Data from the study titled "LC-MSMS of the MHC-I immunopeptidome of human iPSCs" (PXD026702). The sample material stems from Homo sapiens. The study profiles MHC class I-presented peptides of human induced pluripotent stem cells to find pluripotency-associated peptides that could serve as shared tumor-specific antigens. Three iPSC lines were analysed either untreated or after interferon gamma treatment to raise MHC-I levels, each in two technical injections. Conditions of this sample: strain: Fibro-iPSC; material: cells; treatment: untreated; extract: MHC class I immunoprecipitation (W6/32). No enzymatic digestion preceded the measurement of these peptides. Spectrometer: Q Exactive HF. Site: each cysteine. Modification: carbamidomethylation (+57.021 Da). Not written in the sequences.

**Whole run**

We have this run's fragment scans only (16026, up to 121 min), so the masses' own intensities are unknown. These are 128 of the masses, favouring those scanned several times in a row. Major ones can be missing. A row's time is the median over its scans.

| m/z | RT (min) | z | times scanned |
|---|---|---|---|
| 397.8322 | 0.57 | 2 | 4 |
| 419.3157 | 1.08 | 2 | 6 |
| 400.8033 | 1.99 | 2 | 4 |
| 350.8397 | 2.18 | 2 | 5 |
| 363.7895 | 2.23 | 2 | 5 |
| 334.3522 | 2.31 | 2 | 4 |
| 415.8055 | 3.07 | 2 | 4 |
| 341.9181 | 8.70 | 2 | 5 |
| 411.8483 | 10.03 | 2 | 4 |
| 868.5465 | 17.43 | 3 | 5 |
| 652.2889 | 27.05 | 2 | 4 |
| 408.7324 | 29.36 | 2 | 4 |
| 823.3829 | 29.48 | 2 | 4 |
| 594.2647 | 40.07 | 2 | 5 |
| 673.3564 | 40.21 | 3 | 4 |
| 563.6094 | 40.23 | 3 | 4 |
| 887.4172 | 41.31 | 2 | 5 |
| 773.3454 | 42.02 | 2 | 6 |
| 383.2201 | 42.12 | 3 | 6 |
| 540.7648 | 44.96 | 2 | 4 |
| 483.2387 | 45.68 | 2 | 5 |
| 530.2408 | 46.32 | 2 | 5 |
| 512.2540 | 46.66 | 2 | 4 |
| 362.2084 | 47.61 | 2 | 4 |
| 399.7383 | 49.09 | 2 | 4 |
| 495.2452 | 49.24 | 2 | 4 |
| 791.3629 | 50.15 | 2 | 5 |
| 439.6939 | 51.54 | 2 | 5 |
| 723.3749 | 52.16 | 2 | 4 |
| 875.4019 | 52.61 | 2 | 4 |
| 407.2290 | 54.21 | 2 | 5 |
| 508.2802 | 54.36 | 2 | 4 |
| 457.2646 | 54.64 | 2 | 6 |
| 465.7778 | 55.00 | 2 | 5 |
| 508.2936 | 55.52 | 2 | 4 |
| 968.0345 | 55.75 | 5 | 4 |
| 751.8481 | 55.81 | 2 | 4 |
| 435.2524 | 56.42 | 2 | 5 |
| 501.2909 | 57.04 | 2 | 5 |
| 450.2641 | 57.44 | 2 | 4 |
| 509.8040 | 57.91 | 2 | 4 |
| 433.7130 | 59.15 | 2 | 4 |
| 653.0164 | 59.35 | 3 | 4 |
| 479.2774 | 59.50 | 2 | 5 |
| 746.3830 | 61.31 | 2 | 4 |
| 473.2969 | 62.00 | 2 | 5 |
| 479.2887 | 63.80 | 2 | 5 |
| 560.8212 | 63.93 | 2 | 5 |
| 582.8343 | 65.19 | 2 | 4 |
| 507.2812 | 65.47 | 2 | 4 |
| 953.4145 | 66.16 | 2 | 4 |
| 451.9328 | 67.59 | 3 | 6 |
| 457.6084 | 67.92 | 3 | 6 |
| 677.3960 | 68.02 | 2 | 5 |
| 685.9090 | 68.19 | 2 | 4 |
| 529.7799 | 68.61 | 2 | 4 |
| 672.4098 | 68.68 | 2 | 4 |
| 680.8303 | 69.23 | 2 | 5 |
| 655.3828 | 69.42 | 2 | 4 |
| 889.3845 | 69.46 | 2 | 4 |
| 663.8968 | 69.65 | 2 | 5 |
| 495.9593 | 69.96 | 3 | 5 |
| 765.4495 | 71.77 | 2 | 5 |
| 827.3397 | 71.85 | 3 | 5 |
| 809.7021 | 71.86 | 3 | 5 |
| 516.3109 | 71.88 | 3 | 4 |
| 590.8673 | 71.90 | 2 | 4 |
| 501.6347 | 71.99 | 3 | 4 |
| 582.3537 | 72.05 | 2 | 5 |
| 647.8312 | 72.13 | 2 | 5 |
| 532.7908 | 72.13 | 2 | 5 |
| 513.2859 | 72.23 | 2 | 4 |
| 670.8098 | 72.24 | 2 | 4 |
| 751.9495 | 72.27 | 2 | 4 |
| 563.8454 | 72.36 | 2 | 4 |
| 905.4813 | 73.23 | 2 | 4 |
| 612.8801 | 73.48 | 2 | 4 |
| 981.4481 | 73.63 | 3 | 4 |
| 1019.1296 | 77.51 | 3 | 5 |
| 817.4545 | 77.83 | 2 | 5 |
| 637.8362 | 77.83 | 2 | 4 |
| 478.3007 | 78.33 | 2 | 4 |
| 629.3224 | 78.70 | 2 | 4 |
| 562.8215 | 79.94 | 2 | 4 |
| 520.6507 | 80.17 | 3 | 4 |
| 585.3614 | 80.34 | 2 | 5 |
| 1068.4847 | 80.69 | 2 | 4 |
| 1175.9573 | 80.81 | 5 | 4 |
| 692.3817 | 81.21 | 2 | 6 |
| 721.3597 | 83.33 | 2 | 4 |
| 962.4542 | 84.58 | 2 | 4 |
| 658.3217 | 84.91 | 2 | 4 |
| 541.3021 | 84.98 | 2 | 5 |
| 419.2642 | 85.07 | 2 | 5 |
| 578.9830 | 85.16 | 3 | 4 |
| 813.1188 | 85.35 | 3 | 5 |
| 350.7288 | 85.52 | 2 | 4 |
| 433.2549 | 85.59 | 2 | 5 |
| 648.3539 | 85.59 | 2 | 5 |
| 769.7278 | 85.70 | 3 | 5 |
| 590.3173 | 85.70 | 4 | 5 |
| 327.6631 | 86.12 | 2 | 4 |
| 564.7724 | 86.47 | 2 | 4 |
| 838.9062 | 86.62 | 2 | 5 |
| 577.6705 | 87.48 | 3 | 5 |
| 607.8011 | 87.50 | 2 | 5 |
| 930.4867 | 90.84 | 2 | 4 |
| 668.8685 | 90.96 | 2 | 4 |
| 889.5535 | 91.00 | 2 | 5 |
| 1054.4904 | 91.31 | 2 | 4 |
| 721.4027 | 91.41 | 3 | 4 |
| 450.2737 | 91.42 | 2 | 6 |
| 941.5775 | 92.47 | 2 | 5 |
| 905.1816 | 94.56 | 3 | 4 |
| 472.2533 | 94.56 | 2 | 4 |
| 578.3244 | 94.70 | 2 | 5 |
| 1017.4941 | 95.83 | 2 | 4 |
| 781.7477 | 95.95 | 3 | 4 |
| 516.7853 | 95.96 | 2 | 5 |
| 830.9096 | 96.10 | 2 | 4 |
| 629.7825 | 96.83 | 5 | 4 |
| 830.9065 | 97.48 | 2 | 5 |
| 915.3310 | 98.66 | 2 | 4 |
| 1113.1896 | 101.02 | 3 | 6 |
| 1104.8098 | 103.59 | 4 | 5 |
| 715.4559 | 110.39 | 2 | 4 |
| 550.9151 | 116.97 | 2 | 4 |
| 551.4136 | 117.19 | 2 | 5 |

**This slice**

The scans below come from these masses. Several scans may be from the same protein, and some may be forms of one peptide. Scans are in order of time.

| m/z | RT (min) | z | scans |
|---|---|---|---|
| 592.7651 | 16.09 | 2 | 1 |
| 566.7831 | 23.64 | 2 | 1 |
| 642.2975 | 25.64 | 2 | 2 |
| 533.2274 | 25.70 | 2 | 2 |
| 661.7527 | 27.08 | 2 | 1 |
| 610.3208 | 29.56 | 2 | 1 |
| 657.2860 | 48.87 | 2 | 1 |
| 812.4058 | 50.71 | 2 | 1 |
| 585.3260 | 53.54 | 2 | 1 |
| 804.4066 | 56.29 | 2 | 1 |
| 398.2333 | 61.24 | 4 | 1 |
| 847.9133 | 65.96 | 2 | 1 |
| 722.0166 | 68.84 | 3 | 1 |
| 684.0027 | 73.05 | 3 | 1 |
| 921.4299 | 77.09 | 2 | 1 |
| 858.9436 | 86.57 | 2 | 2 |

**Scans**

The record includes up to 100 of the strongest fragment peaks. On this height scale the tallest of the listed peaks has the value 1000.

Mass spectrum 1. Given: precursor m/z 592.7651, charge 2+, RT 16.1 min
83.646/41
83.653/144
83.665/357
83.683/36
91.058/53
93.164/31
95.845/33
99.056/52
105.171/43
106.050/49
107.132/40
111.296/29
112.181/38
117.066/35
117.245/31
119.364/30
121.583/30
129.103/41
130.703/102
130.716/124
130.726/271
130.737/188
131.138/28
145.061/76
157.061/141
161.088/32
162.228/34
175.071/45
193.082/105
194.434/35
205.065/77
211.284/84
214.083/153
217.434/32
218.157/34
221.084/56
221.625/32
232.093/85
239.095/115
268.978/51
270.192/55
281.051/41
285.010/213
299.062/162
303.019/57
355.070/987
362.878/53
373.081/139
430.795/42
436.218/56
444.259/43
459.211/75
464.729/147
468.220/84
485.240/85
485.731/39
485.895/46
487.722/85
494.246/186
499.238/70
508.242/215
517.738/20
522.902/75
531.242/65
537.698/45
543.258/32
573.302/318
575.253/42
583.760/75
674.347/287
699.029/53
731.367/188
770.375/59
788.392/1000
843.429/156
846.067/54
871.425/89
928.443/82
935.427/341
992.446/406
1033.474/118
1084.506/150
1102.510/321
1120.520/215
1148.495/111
Fragment annotation: 106.050 [y1 +S]; 193.082 [y2 +S]; 270.192 [b2 +RL]; 444.259 [b4 +SS]; 573.302 [b5 +E]; 674.347 [b6 +T]; 731.367 [b7 +G]; 788.392 [b8 +G]; 935.427 [b9 +M[Oxidation]]; 468.220 [b9 2+]; 992.446 [b10 +G]; 175.071 [y2-H2O]; 232.093 [y3-H2O]; 770.375 [b8-H2O]; 871.425 [b9-CH4SO]; 459.211 [b9-H2O 2+]; 487.722 [b10-H2O 2+]; 531.242 [b11-H2O 2+]; 583.760 [p-H2O 2+]
First choice: RLSSETGGM[Oxidation]GSS, 0.99
Source protein: Poly(rC)-binding protein 2 (PCBP2, Q15366)

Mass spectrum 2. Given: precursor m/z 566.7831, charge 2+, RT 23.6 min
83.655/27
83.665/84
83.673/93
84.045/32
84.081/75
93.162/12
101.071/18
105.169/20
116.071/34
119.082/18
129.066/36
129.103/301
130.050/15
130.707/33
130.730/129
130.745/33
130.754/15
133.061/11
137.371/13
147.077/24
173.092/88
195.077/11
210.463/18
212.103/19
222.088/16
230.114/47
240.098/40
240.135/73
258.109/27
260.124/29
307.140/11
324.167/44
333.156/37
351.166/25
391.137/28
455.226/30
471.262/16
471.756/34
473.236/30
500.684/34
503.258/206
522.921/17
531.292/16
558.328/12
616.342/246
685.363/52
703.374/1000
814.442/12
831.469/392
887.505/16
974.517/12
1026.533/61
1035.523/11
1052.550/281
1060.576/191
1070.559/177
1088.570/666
Fragment annotation: no assignments
First choice: not identified

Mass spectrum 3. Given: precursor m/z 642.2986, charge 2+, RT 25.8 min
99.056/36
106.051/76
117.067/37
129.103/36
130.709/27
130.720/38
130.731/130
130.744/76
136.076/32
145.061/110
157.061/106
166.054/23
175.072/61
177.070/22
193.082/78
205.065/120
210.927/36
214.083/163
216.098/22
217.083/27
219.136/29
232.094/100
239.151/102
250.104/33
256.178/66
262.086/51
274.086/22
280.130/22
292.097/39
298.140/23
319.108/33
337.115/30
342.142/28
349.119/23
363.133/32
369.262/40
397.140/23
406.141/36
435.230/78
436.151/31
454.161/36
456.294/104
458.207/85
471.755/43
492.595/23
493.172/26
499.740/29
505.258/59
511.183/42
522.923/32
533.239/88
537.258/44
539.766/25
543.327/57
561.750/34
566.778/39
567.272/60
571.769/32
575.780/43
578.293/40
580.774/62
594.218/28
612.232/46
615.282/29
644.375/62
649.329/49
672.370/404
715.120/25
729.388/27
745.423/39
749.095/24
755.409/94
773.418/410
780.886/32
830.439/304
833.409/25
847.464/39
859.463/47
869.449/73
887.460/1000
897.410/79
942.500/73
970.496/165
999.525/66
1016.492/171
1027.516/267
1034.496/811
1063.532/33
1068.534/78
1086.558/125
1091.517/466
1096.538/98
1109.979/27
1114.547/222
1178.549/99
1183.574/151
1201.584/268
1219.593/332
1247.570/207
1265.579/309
Against scan 1, the neutral mass is about 99.07 Da heavier. The peaks in common include that scan's y1 and y2. Shifted by that mass: that scan's b2 to 369.262 (b3 here), b4 to 543.327 (b5 here), b5 to 672.370 (b6 here), b6 to 773.418 (b7 here), b7 to 830.439 (b8 here).
Fragment annotation: 106.051 [y1 +S]; 193.082 [y2 +S]; 250.104 [y3 +G]; 397.140 [y4 +M[Oxidation]]; 454.161 [y5 +G]; 511.183 [y6 +G]; 612.232 [y7 +T]; 256.178 [b2 +VR]; 369.262 [b3 +L]; 456.294 [b4 +S]; 543.327 [b5 +S]; 672.370 [b6 +E]; 773.418 [b7 +T]; 830.439 [b8 +G]; 887.460 [b9 +G]; 1034.496 [b10 +M[Oxidation]]; 1091.517 [b11 +G]; 1178.549 [b12 +S]; 175.072 [y2-H2O]; 232.094 [y3-H2O]; 436.151 [y5-H2O]; 493.172 [y6-H2O]; 594.218 [y7-H2O]; 239.151 [b2-NH3]; 755.409 [b7-H2O]; 869.449 [b9-H2O]; 435.230 [b9-H2O 2+]; 970.496 [b10-CH4SO]; 1016.492 [b10-H2O]; 1027.516 [b11-CH4SO]; 537.258 [b11-H2O 2+]; 1114.547 [b12-CH4SO]; 580.774 [b12-H2O 2+]; 644.375 [a6]; 745.423 [a7]; 859.463 [a9]; 117.067 [internal-GS-CO]; 145.061 [internal-GS]; 177.070 [internal-GM[Oxidation]-CO]; 205.065 [internal-GM[Oxidation]]; 216.098 [internal-TGG]; 217.083 [internal-SE]; 262.086 [internal-GGM[Oxidation]]; 274.086 [internal-M[Oxidation]GS-H2O]; 292.097 [internal-M[Oxidation]GS]; 319.108 [internal-GGM[Oxidation]G]; 349.119 [internal-GM[Oxidation]GS]; 363.133 [internal-TGGM[Oxidation]]
First choice: VRLSSETGGM[Oxidation]GSS, 0.99
Source protein: Poly(rC)-binding protein 2 (PCBP2, Q15366)

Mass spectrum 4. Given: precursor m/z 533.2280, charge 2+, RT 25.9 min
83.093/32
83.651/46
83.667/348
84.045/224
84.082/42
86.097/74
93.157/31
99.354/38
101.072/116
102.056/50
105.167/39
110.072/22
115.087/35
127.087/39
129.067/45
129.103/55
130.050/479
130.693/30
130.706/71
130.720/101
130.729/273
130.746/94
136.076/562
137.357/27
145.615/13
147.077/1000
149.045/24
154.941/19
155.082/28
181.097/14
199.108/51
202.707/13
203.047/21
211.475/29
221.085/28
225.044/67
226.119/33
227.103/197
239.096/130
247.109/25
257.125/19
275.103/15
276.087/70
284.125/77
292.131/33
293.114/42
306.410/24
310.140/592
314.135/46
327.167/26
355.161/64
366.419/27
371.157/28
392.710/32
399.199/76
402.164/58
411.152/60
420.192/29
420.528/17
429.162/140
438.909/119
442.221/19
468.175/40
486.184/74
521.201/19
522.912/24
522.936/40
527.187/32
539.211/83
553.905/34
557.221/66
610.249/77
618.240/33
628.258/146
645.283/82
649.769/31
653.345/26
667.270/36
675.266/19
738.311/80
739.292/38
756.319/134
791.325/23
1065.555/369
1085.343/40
Fragment annotation: 147.077 [y1 +Q]; 310.140 [y2 +Y]; 129.067 [b2 +AG]; 226.119 [b3 +P]; 355.161 [b4 +E]; 557.221 [b6 +SD]; 628.258 [b7 +A]; 756.319 [b8 +Q]; 130.050 [y1-NH3]; 292.131 [y2-H2O]; 293.114 [y2-NH3]; 420.192 [y3-H2O]; 539.211 [b6-H2O]; 610.249 [b7-H2O]; 738.311 [b8-H2O]; 739.292 [b8-NH3]; 101.072 [a2]; 327.167 [a4]; 127.087 [internal-GP-CO]; 155.082 [internal-GP]; 199.108 [internal-PE-CO]; 227.103 [internal-PE]; 284.125 [internal-GPE]; 314.135 [internal-PES]; 371.157 [internal-GPES]; 402.164 [internal-SDAQ]; 429.162 [internal-PESD]; 84.045 [imm. E-H2O]; 102.056 [imm. E]; 136.076 [imm. Y]
First choice: AGPESDAQYQ, 0.98
Source protein: ATP synthase F(0) complex subunit k, mitochondrial (ATP5MK, Q96IX5)

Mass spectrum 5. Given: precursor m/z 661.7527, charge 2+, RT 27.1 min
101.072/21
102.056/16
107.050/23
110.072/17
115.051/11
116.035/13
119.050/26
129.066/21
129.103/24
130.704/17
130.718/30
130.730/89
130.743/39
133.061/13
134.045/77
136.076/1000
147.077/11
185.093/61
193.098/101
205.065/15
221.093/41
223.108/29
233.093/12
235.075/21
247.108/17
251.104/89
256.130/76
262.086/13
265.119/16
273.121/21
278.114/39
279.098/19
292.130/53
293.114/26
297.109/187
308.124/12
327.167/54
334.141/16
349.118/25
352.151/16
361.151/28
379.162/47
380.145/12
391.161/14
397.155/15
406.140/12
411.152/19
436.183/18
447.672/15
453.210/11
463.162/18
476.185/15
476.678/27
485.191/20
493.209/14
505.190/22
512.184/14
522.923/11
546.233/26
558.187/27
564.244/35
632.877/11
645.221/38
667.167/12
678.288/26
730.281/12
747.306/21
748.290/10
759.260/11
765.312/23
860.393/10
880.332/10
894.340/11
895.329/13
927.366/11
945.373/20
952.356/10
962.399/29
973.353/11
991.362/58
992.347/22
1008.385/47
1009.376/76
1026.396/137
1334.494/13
Fragment annotation: 134.045 [y1 +D]; 297.109 [y2 +Y]; 411.152 [y4 +GG]; 558.187 [y5 +M[Oxidation]]; 645.221 [y6 +S]; 759.260 [y7 +N]; 129.066 [b2 +AG]; 292.130 [b3 +Y]; 379.162 [b4 +S]; 436.183 [b5 +G]; 564.244 [b6 +Q]; 678.288 [b7 +N]; 765.312 [b8 +S]; 1026.396 [b11 +M[Oxidation]GG]; 116.035 [y1-H2O]; 279.098 [y2-H2O]; 361.151 [b4-H2O]; 546.233 [b6-H2O]; 747.306 [b8-H2O]; 748.290 [b8-NH3]; 894.340 [b9-H2O]; 895.329 [b9-NH3]; 952.356 [b10-NH3]; 962.399 [b11-CH4SO]; 1008.385 [b11-H2O]; 1009.376 [b11-NH3]; 101.072 [a2]; 115.051 [internal-GG]; 193.098 [internal-GY-CO]; 205.065 [internal-M[Oxidation]G]; 221.093 [internal-GY]; 223.108 [internal-YS-CO]; 233.093 [internal-YS-H2O]; 235.075 [internal-SM[Oxidation]]; 251.104 [internal-YS]; 262.086 [internal-M[Oxidation]GG]; 273.121 [internal-SGQ]; 278.114 [internal-GGY]; 308.124 [internal-GYS]; 349.118 [internal-NSM[Oxidation]]; 406.140 [internal-NSM[Oxidation]G]; 136.076 [imm. Y]
First choice: AGYSGQNSM[Oxidation]GGYD, 0.99
Source protein: Heterogeneous nuclear ribonucleoprotein F (HNRNPF, P52597)

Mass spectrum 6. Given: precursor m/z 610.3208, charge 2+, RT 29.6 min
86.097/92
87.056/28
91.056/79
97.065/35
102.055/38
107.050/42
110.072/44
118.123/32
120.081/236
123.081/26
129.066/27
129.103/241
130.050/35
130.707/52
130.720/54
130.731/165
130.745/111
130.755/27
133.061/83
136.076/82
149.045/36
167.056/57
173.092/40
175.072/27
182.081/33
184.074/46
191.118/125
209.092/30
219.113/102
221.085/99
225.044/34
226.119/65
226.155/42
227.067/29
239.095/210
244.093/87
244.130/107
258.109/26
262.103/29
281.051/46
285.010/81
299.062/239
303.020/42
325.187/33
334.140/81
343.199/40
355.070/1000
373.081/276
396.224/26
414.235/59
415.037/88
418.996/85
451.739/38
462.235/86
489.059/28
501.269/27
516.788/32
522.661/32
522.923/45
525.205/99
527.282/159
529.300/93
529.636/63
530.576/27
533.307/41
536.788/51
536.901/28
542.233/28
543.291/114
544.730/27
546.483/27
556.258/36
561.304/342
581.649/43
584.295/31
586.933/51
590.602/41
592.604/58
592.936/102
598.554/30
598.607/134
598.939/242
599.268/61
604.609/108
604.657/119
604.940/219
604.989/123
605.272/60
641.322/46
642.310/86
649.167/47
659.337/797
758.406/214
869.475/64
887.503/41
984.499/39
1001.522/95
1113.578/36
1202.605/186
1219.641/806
Fragment annotation: 133.061 [y1 +N]; 262.103 [y2 +E]; 659.337 [y6]; 758.406 [y7 +V]; 1001.522 [y9 +DK]; 501.269 [y9 2+]; 536.788 [y10 2+ +A]; 219.113 [b2 +FA]; 334.140 [b3 +D]; 462.235 [b4 +K]; 561.304 [b5 +V]; 887.503 [b8 +PKT]; 244.093 [y2-H2O]; 642.310 [y6-NH3]; 984.499 [y9-NH3]; 543.291 [b5-H2O]; 191.118 [a2]; 533.307 [a5]; 1219.641 [p]; 343.199 [internal-DKV]; 414.235 [internal-ADKV]; 527.282 [internal-PKTAE]; 87.056 [imm. N]; 102.055 [imm. E]; 120.081 [imm. F]
First choice: FADKVPKTAEN, 0.99
Source protein: Peptidyl-prolyl cis-trans isomerase A (PPIA, P62937)

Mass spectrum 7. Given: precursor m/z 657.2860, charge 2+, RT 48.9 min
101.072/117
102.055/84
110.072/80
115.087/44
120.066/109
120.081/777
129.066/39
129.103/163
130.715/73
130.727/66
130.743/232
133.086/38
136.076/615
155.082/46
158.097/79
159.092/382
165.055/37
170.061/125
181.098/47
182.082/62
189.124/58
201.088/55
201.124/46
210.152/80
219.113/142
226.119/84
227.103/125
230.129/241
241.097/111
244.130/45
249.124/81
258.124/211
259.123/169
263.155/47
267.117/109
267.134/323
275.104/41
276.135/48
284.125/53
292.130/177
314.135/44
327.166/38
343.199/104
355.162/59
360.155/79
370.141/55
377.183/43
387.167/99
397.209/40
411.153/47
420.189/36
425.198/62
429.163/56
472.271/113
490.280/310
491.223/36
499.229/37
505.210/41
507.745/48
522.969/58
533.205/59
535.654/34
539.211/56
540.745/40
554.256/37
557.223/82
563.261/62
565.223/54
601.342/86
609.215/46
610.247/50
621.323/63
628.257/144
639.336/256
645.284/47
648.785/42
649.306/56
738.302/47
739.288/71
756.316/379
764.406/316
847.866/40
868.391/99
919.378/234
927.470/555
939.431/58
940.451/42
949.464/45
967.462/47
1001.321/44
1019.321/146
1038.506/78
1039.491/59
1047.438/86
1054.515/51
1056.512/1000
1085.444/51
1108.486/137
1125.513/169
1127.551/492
Against scan 4, the neutral mass is about 248.12 Da heavier. Recurring here: scan 4's b2, b3, b4, b6, b7 and b8.
Fragment annotation: 120.066 [y1 +T]; 267.134 [y2 +F]; 129.066 [b2 +AG]; 226.119 [b3 +P]; 355.162 [b4 +E]; 557.223 [b6 +SD]; 628.257 [b7 +A]; 756.316 [b8 +Q]; 919.378 [b9 +Y]; 1047.438 [b10 +Q]; 102.055 [y1-H2O]; 249.124 [y2-H2O]; 377.183 [y3-H2O]; 539.211 [b6-H2O]; 610.247 [b7-H2O]; 738.302 [b8-H2O]; 739.288 [b8-NH3]; 101.072 [a2]; 327.166 [a4]; 284.125 [internal-GPE]; 314.135 [internal-PES]; 420.189 [internal-QYQ]; 429.163 [internal-PESD]; 491.223 [internal-AQYQ]; 120.081 [imm. F]; 136.076 [imm. Y]
First choice: AGPESDAQYQFT, 0.99
Source protein: ATP synthase F(0) complex subunit k, mitochondrial (ATP5MK, Q96IX5)

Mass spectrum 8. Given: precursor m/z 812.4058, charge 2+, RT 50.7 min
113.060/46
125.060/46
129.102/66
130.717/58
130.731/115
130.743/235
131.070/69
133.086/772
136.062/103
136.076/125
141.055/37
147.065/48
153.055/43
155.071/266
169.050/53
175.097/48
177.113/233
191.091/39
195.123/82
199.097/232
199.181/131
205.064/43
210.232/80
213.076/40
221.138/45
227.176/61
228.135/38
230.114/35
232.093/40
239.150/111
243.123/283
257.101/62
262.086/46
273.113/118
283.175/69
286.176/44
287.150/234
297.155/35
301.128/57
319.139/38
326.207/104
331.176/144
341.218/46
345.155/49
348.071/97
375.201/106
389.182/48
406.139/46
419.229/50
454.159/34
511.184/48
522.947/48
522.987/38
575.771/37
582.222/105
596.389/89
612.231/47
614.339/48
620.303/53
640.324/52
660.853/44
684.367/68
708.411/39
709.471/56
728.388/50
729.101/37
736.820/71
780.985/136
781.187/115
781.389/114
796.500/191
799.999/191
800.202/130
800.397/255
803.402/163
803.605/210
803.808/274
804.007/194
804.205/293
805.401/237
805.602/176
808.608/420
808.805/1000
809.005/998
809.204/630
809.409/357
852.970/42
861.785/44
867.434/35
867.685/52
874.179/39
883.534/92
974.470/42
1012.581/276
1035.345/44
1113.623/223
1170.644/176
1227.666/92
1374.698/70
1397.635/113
Compared with scan 3, this peptide measures about 340.21 Da heavier. Shared peaks include that scan's y5, y6 and y7. Moved by the same mass: scan 3's b2 to 596.389 (b5 here), b3 to 709.471 (b6 here), b4 to 796.500 (b7 here), b5 to 883.534 (b8 here), b6 to 1012.581 (b9 here).
Fragment annotation: 454.159 [y5]; 511.184 [y6 +G]; 612.231 [y7 +T]; 1397.635 [y14]; 227.176 [b2 +LI]; 341.218 [b3 +N]; 596.389 [b5 +VR]; 709.471 [b6 +L]; 796.500 [b7 +S]; 883.534 [b8 +S]; 1012.581 [b9 +E]; 1113.623 [b10 +T]; 1170.644 [b11 +G]; 1227.666 [b12 +G]; 614.339 [b12 2+]; 1374.698 [b13 +M[Oxidation]]; 232.093 [y3-H2O]; 199.181 [a2]; 803.402 [p-H2O 2+]
First choice: LINVRLSSETGGM[Oxidation]GSS, 0.90
Source protein: Poly(rC)-binding protein 2 (PCBP2, Q15366)

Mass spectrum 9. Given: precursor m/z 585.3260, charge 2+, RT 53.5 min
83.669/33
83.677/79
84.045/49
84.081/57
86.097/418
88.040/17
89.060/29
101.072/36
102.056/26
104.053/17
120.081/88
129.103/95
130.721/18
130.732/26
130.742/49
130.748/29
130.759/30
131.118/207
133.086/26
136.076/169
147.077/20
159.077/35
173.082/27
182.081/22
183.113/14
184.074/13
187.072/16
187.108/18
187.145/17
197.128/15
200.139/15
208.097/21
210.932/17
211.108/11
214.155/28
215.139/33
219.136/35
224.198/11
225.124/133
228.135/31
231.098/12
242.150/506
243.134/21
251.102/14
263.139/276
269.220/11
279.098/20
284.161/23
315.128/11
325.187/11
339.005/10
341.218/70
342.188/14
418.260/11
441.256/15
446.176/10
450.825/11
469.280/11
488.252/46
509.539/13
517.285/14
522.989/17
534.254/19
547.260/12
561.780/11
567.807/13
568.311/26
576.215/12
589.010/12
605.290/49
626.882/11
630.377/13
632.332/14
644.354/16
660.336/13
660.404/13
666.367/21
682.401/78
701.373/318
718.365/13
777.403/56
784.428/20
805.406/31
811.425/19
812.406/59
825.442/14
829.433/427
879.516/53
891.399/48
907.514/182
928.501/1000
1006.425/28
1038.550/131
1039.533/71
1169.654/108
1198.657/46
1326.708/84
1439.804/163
Fragment annotation: 263.139 [y2 +PF]; 488.252 [y5 +PGA]; 644.354 [y6 +R]; 701.373 [y7 +G]; 829.433 [y8 +Q]; 928.501 [y9 +V]; 242.150 [b2 +LQ]; 341.218 [b3 +V]; 469.280 [b4 +Q]; 682.401 [b6 +GR]; 907.514 [b9 +PGA]; 812.406 [y8-NH3]; 1039.533 [y10-NH3]; 225.124 [b2-NH3]; 214.155 [a2]; 879.516 [a9]; 200.139 [internal-QV-CO]; 228.135 [internal-QV]; 342.188 [internal-QGR]; 441.256 [internal-VQGR]; 84.045 [imm. Q-NH3]; 86.097 [imm. L/I]; 101.072 [imm. Q]; 120.081 [imm. F]
First choice: LQVQGRPGAPF, 0.99
Source protein: Lysine-specific demethylase 4B (KDM4B, O94953)

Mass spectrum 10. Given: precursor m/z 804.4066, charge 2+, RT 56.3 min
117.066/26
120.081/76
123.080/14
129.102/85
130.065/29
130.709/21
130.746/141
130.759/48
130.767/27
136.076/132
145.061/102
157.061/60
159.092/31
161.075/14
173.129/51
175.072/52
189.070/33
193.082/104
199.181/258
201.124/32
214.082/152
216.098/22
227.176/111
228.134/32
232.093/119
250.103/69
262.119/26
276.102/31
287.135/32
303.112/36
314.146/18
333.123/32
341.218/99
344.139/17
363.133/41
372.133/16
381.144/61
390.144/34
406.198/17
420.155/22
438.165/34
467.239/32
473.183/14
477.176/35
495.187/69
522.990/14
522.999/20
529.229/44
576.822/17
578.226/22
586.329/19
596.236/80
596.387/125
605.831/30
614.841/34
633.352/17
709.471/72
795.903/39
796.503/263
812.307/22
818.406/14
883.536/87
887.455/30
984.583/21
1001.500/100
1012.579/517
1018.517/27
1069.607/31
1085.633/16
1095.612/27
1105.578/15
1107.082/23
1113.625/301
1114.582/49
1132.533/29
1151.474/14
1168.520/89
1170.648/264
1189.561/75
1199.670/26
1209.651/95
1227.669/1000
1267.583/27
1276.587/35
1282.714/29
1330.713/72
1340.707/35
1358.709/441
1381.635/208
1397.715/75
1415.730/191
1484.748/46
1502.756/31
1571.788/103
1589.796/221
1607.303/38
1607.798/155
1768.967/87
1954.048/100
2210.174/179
Against scan 8, the neutral mass is about 16.00 Da lighter. Recurring here: scan 8's b5, b6, b7, b8, b9, b10, b11 and b12. Shifted by that mass: that scan's b13 to 1358.709, y5 to 438.165, y6 to 495.187, y7 to 596.236, y14 to 1381.635.
Fragment annotation: 193.082 [y2 +SS]; 250.103 [y3 +G]; 381.144 [y4 +M]; 438.165 [y5 +G]; 495.187 [y6 +G]; 596.236 [y7 +T]; 812.307 [y9 +SE]; 1168.520 [y12 +RLS]; 1267.583 [y13 +V]; 1381.635 [y14 +N]; 227.176 [b2 +LI]; 341.218 [b3 +N]; 596.387 [b5 +VR]; 709.471 [b6 +L]; 796.503 [b7 +S]; 883.536 [b8 +S]; 1012.579 [b9 +E]; 1113.625 [b10 +T]; 1170.648 [b11 +G]; 1227.669 [b12 +G]; 1358.709 [b13 +M]; 1415.730 [b14 +G]; 1502.756 [b15 +S]; 175.072 [y2-H2O]; 232.093 [y3-H2O]; 363.133 [y4-H2O]; 420.155 [y5-H2O]; 477.176 [y6-H2O]; 578.226 [y7-H2O]; 1095.612 [b10-H2O]; 576.822 [b11-H2O 2+]; 1209.651 [b12-H2O]; 1340.707 [b13-H2O]; 1397.715 [b14-H2O]; 1484.748 [b15-H2O]; 199.181 [a2]; 984.583 [a9]; 1085.633 [a10]; 1199.670 [a12]; 1330.713 [a13]; 1607.798 [p]; 117.066 [internal-GS-CO]; 145.061 [internal-GS]; 161.075 [internal-GM-CO]; 173.129 [internal-LS-CO]; 189.070 [internal-GM]; 201.124 [internal-LS]; 216.098 [internal-TGG]; 228.134 [internal-IN]; 276.102 [internal-MGS]; 303.112 [internal-GGMG]; 333.123 [internal-GMGS]
First choice: LINVRLSSETGGMGSS, 0.99
Source protein: Poly(rC)-binding protein 2 (PCBP2, Q15366)

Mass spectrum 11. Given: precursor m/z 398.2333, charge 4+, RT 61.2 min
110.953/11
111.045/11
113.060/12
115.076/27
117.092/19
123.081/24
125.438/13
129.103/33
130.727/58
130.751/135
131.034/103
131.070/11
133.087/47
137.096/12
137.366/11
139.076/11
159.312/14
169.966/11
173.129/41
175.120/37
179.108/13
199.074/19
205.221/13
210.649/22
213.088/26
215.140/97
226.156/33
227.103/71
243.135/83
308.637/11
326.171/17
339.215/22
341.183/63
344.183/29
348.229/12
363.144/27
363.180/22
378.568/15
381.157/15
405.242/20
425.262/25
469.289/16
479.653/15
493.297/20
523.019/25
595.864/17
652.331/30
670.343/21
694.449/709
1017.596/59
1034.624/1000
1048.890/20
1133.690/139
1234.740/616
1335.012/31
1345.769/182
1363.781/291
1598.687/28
Fragment annotation: 175.120 [y1 +R]; 425.262 [y3 +HL]; 694.449 [y5 +LR]; 405.242 [y6 2+ +D]; 469.289 [y7 2+ +K]; 1034.624 [y8 +P]; 1133.690 [y9 +V]; 378.568 [y9 3+]; 1234.740 [y10 +T]; 1363.781 [y11 +E]; 339.215 [y5-NH3 2+]; 1017.596 [y8-NH3]; 1345.769 [y11-H2O]; 215.140 [internal-LE-CO]; 226.156 [internal-PK]; 243.135 [internal-LE]; 326.171 [internal-LET-H2O]; 341.183 [internal-PKD]; 344.183 [internal-LET]
First choice: [Acetyl]-ALETVPKDLRHLR, 0.99
Source protein: Transcription elongation factor SPT4 (SUPT4H1, P63272)

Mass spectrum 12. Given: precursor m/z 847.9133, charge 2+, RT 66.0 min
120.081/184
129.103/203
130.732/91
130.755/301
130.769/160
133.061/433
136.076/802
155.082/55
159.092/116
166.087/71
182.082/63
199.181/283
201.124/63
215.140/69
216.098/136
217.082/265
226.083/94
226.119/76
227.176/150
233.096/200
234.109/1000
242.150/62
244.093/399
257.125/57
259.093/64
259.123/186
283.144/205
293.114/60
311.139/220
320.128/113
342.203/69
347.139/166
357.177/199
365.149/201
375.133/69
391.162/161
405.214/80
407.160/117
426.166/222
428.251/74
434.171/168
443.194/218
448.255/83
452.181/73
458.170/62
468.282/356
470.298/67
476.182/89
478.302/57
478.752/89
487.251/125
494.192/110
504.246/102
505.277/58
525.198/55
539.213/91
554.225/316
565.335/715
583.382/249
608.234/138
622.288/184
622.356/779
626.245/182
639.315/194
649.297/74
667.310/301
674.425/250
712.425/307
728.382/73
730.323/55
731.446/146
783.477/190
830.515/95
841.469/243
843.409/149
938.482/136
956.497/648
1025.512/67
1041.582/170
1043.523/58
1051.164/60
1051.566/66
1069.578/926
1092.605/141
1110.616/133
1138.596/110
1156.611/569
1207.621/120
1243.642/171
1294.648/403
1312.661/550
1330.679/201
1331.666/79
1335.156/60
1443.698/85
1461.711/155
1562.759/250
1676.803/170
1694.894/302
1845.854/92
Fragment annotation: 133.061 [y1 +N]; 234.109 [y2 +T]; 365.149 [y3 +M]; 452.181 [y4 +S]; 539.213 [y5 +S]; 626.245 [y6 +S]; 227.176 [b2 +II]; 342.203 [b3 +D]; 470.298 [b4 +K]; 583.382 [b5 +L]; 712.425 [b6 +E]; 841.469 [b7 +E]; 956.497 [b8 +D]; 478.752 [b8 2+]; 1069.578 [b9 +I]; 1156.611 [b10 +S]; 1243.642 [b11 +S]; 1330.679 [b12 +S]; 1461.711 [b13 +M]; 1562.759 [b14 +T]; 216.098 [y2-H2O]; 217.082 [y2-NH3]; 347.139 [y3-H2O]; 434.171 [y4-H2O]; 608.234 [y6-H2O]; 938.482 [b8-H2O]; 1051.566 [b9-H2O]; 1138.596 [b10-H2O]; 1312.661 [b12-H2O]; 1443.698 [b13-H2O]; 199.181 [a2]; 1041.582 [a9]; 201.124 [internal-IS]; 233.096 [internal-MT]; 259.093 [internal-EE]; 320.128 [internal-SMT]; 407.160 [internal-SSMT]
First choice: IIDKLEEDISSSMTN, 0.99
Source protein: Poly(rC)-binding protein 2 (PCBP2, Q15366)

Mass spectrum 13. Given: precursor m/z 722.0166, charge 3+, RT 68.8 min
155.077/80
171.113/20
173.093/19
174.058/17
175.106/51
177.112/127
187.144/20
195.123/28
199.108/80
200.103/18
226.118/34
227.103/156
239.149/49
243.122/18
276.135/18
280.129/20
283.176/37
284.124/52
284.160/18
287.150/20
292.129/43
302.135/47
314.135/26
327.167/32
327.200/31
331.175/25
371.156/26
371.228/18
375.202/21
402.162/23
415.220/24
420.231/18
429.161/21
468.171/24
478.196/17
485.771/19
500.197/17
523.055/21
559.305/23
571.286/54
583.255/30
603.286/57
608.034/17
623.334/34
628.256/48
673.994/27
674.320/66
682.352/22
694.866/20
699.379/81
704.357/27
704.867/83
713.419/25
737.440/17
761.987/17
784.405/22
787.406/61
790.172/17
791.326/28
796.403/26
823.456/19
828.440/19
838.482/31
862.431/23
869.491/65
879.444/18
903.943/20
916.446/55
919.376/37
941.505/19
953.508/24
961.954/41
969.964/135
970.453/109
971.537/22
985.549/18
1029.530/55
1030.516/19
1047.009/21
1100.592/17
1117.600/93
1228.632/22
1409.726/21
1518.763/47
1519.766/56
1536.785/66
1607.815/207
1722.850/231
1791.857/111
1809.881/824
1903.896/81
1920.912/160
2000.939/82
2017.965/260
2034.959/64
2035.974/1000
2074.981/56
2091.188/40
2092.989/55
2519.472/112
Relative to scan 7, the neutral mass is about 850.47 Da heavier. Shared peaks include scan 7's b3, b7 and b9. Shifted by that mass: that scan's y2 to 1117.600 (y9 here).
Fragment annotation: 280.129 [y2 +FN]; 571.286 [y4 +KY]; 699.379 [y5 +K]; 869.491 [y7 +GI]; 485.771 [y8 2+ +T]; 1117.600 [y9 +F]; 559.305 [y9 2+]; 623.334 [y10 2+ +Q]; 704.867 [y11 2+ +Y]; 1536.785 [y12 +Q]; 1607.815 [y13 +A]; 1722.850 [y14 +D]; 1809.881 [y15 +S]; 969.964 [y16 2+ +E]; 2035.974 [y17 +P]; 2092.989 [y18 +G]; 1047.009 [y18 2+]; 226.118 [b3 +AGP]; 628.256 [b7]; 919.376 [b9 +QY]; 682.352 [y5-NH3]; 953.508 [y8-NH3]; 1228.632 [y10-NH3]; 1518.763 [y12-H2O]; 1519.766 [y12-NH3]; 1791.857 [y15-H2O]; 1920.912 [y16-H2O]; 2017.965 [y17-H2O]; 2074.981 [y18-H2O]; 171.113 [internal-GI]; 199.108 [internal-PE-CO]; 200.103 [internal-AQ]; 227.103 [internal-PE]; 276.135 [internal-QF]; 284.124 [internal-GPE]; 292.129 [internal-QY]; 314.135 [internal-PES]; 371.156 [internal-GPES]; 402.162 [internal-SDAQ]; 429.161 [internal-PESD]; 478.196 [internal-DAQY]; 500.197 [internal-PESDA]
First choice: AGPESDAQYQFTGIKKYFN, 0.99
Source protein: ATP synthase F(0) complex subunit k, mitochondrial (ATP5MK, Q96IX5)

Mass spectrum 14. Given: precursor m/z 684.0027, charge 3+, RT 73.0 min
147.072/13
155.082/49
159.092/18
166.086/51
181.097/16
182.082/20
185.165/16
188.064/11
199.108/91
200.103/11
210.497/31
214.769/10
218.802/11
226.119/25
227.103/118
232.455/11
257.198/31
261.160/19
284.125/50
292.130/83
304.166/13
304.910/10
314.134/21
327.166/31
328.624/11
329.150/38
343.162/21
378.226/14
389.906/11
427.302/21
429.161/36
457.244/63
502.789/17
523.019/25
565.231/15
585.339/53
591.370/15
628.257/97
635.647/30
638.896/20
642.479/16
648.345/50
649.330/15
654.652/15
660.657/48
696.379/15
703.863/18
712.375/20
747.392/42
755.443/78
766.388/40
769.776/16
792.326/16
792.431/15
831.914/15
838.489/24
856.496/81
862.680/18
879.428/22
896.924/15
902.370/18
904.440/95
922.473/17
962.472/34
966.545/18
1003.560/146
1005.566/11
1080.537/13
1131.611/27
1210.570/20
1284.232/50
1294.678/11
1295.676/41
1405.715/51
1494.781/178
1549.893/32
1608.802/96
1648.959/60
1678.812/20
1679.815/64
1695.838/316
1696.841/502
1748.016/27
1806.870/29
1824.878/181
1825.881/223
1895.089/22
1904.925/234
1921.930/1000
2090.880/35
Relative to scan 13, the neutral mass is about 114.04 Da lighter. Recurring here: that scan's b3 and b7. Moved by the same mass: scan 13's y2 to 166.086 (y1 here), y4 to 457.244 (y3 here), y5 to 585.339 (y4 here), y7 to 755.443 (y6 here), y9 to 1003.560 (y8 here).
Fragment annotation: 166.086 [y1 +F]; 329.150 [y2 +Y]; 457.244 [y3 +K]; 585.339 [y4 +K]; 755.443 [y6 +GI]; 378.226 [y6 2+]; 856.496 [y7 +T]; 1003.560 [y8 +F]; 1131.611 [y9 +Q]; 1294.678 [y10 +Y]; 747.392 [y12 2+ +AQ]; 1608.802 [y13 +D]; 1695.838 [y14 +S]; 1824.878 [y15 +E]; 1921.930 [y16 +P]; 226.119 [b3 +AGP]; 628.257 [b7]; 838.489 [y7-H2O]; 1405.715 [y11-NH3]; 1678.812 [y14-NH3]; 1806.870 [y15-H2O]; 155.082 [internal-GP]; 199.108 [internal-PE-CO]; 200.103 [internal-AQ]; 227.103 [internal-PE]; 257.198 [internal-KK]; 284.125 [internal-GPE]; 292.130 [internal-QY]; 314.134 [internal-PES]; 427.302 [internal-GIKK]; 429.161 [internal-PESD]; 1696.841 [y14 isotope]; 1825.881 [y15 isotope]
First choice: AGPESDAQYQFTGIKKYF, 0.99
Source protein: ATP synthase F(0) complex subunit k, mitochondrial (ATP5MK, Q96IX5)

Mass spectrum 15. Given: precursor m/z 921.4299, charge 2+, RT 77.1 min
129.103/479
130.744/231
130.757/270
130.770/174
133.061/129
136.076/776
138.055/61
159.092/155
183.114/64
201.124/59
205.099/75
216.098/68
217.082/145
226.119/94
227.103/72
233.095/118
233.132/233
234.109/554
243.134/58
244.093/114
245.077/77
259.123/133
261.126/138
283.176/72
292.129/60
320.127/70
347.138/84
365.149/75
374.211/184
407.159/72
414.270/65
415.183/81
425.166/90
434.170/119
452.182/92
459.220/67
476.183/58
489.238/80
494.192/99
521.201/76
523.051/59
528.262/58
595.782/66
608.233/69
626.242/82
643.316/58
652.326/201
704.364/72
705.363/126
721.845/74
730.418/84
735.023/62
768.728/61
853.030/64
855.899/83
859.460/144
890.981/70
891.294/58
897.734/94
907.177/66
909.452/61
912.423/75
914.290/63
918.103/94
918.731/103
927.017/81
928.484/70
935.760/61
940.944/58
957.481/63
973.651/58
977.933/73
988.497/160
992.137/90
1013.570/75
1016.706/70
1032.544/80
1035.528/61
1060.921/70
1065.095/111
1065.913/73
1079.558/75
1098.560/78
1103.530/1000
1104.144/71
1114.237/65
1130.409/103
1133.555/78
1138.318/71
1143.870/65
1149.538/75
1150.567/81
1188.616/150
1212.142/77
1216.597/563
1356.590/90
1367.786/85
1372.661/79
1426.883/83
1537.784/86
Compared with scan 12, the neutral mass is about 147.03 Da heavier. The peaks in common include that scan's y1, y2, y3, y4 and y6. Moved by the same mass: scan 12's b2 to 374.211 (b3 here), b3 to 489.238 (b4 here), b5 to 730.418 (b6 here), b6 to 859.460 (b7 here), b7 to 988.497 (b8 here).
Fragment annotation: 133.061 [y1 +N]; 234.109 [y2 +T]; 365.149 [y3 +M]; 452.182 [y4 +S]; 626.242 [y6 +SS]; 261.126 [b2 +M[Oxidation]I]; 374.211 [b3 +I]; 489.238 [b4 +D]; 730.418 [b6 +KL]; 859.460 [b7 +E]; 988.497 [b8 +E]; 1103.530 [b9 +D]; 652.326 [b11 2+ +IS]; 216.098 [y2-H2O]; 217.082 [y2-NH3]; 347.138 [y3-H2O]; 434.170 [y4-H2O]; 521.201 [y5-H2O]; 608.233 [y6-H2O]; 643.316 [b11-H2O 2+]; 1372.661 [b12-H2O]; 233.132 [a2]; 912.423 [p-H2O 2+]; 320.127 [internal-SMT]; 407.159 [internal-SSMT]
First choice: M[Oxidation]IIDKLEEDISSSMTN, 0.99
Source protein: Poly(rC)-binding protein 2 (PCBP2, Q15366)

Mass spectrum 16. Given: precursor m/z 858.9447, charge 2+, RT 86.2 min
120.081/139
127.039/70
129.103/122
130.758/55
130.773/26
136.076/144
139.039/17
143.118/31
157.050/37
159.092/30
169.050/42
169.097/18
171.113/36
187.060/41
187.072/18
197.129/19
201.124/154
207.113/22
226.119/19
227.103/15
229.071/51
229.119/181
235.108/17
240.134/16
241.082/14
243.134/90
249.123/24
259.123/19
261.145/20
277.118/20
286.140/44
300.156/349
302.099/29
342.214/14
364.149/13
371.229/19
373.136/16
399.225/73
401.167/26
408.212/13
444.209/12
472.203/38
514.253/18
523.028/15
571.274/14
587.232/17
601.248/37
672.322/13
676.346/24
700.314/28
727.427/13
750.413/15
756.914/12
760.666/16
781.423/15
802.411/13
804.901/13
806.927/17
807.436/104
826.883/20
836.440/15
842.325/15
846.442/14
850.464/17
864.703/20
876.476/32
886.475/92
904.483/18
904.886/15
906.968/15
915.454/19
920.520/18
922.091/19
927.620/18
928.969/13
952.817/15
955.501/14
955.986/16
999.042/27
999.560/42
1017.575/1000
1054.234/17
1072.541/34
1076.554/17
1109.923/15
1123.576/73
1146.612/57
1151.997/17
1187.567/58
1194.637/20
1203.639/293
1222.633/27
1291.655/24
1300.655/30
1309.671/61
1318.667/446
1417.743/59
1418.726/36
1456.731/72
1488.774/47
Fragment annotation: 261.145 [y2 +EL]; 408.212 [y3 +F]; 750.413 [y6 +RVS]; 807.436 [y7 +G]; 920.520 [y8 +L]; 1017.575 [y9 +P]; 1146.612 [y10 +E]; 1203.639 [y11 +G]; 1318.667 [y12 +D]; 1417.743 [y13 +V]; 1488.774 [y14 +A]; 229.119 [b2 +DI]; 300.156 [b3 +A]; 399.225 [b4 +V]; 514.253 [b5 +D]; 571.274 [b6 +G]; 700.314 [b7 +E]; 1123.576 [b11]; 1222.633 [b12 +V]; 1309.671 [b13 +S]; 1456.731 [b14 +F]; 243.134 [y2-H2O]; 999.560 [y9-H2O]; 1300.655 [y12-H2O]; 1291.655 [b13-H2O]; 201.124 [a2]; 371.229 [a4]; 672.322 [a7]; 143.118 [internal-AV-CO]; 171.113 [internal-AV]; 187.072 [internal-GE]; 207.113 [internal-SF-CO]; 227.103 [internal-EP]; 235.108 [internal-SF]; 249.123 [internal-FE-CO]; 277.118 [internal-FE]; 286.140 [internal-AVD]; 302.099 [internal-DGE]; 364.149 [internal-SFE]; 401.167 [internal-VDGE]; 120.081 [imm. F]
First choice: DIAVDGEPLGRVSFEL, 0.99
Source protein: Peptidyl-prolyl cis-trans isomerase A (PPIA, P62937)

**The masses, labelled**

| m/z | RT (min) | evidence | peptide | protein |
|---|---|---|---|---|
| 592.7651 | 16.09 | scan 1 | RLSSETGGM[Oxidation]GSS | PCBP2 |
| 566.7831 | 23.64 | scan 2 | not assigned | - |
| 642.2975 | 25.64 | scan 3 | VRLSSETGGM[Oxidation]GSS | PCBP2 |
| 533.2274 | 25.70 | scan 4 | AGPESDAQYQ | ATP5MK |
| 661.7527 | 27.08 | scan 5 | AGYSGQNSM[Oxidation]GGYD | HNRNPF |
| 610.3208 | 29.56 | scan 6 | FADKVPKTAEN | PPIA |
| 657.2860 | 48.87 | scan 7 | AGPESDAQYQFT | ATP5MK |
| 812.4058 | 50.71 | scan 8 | LINVRLSSETGGM[Oxidation]GSS | PCBP2 |
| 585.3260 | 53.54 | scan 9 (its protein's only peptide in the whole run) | LQVQGRPGAPF | KDM4B (rests on one peptide) |
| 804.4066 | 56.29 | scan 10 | LINVRLSSETGGMGSS | PCBP2 |
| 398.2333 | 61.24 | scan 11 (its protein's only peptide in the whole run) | [Acetyl]-ALETVPKDLRHLR | SUPT4H1 (rests on one peptide) |
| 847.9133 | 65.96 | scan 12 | IIDKLEEDISSSMTN | PCBP2 |
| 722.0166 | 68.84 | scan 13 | AGPESDAQYQFTGIKKYFN | ATP5MK |
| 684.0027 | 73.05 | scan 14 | AGPESDAQYQFTGIKKYF | ATP5MK |
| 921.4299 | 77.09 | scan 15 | M[Oxidation]IIDKLEEDISSSMTN | PCBP2 |
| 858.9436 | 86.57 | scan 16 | DIAVDGEPLGRVSFEL | PPIA |

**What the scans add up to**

- Scans 1, 3, 8, 10, 12 and 15: 5 peptides of Poly(rC)-binding protein 2 (PCBP2, Q15366). These scans cover residues 74-89 and 350-365 of its 365 residues.
- Scans 4, 7, 13 and 14: 4 peptides of ATP synthase F(0) complex subunit k, mitochondrial (ATP5MK, Q96IX5). These scans cover residues 2-20 of its 58 residues.
- Scans 6 and 16: 2 peptides of Peptidyl-prolyl cis-trans isomerase A (PPIA, P62937). These scans cover residues 9-35 of its 165 residues.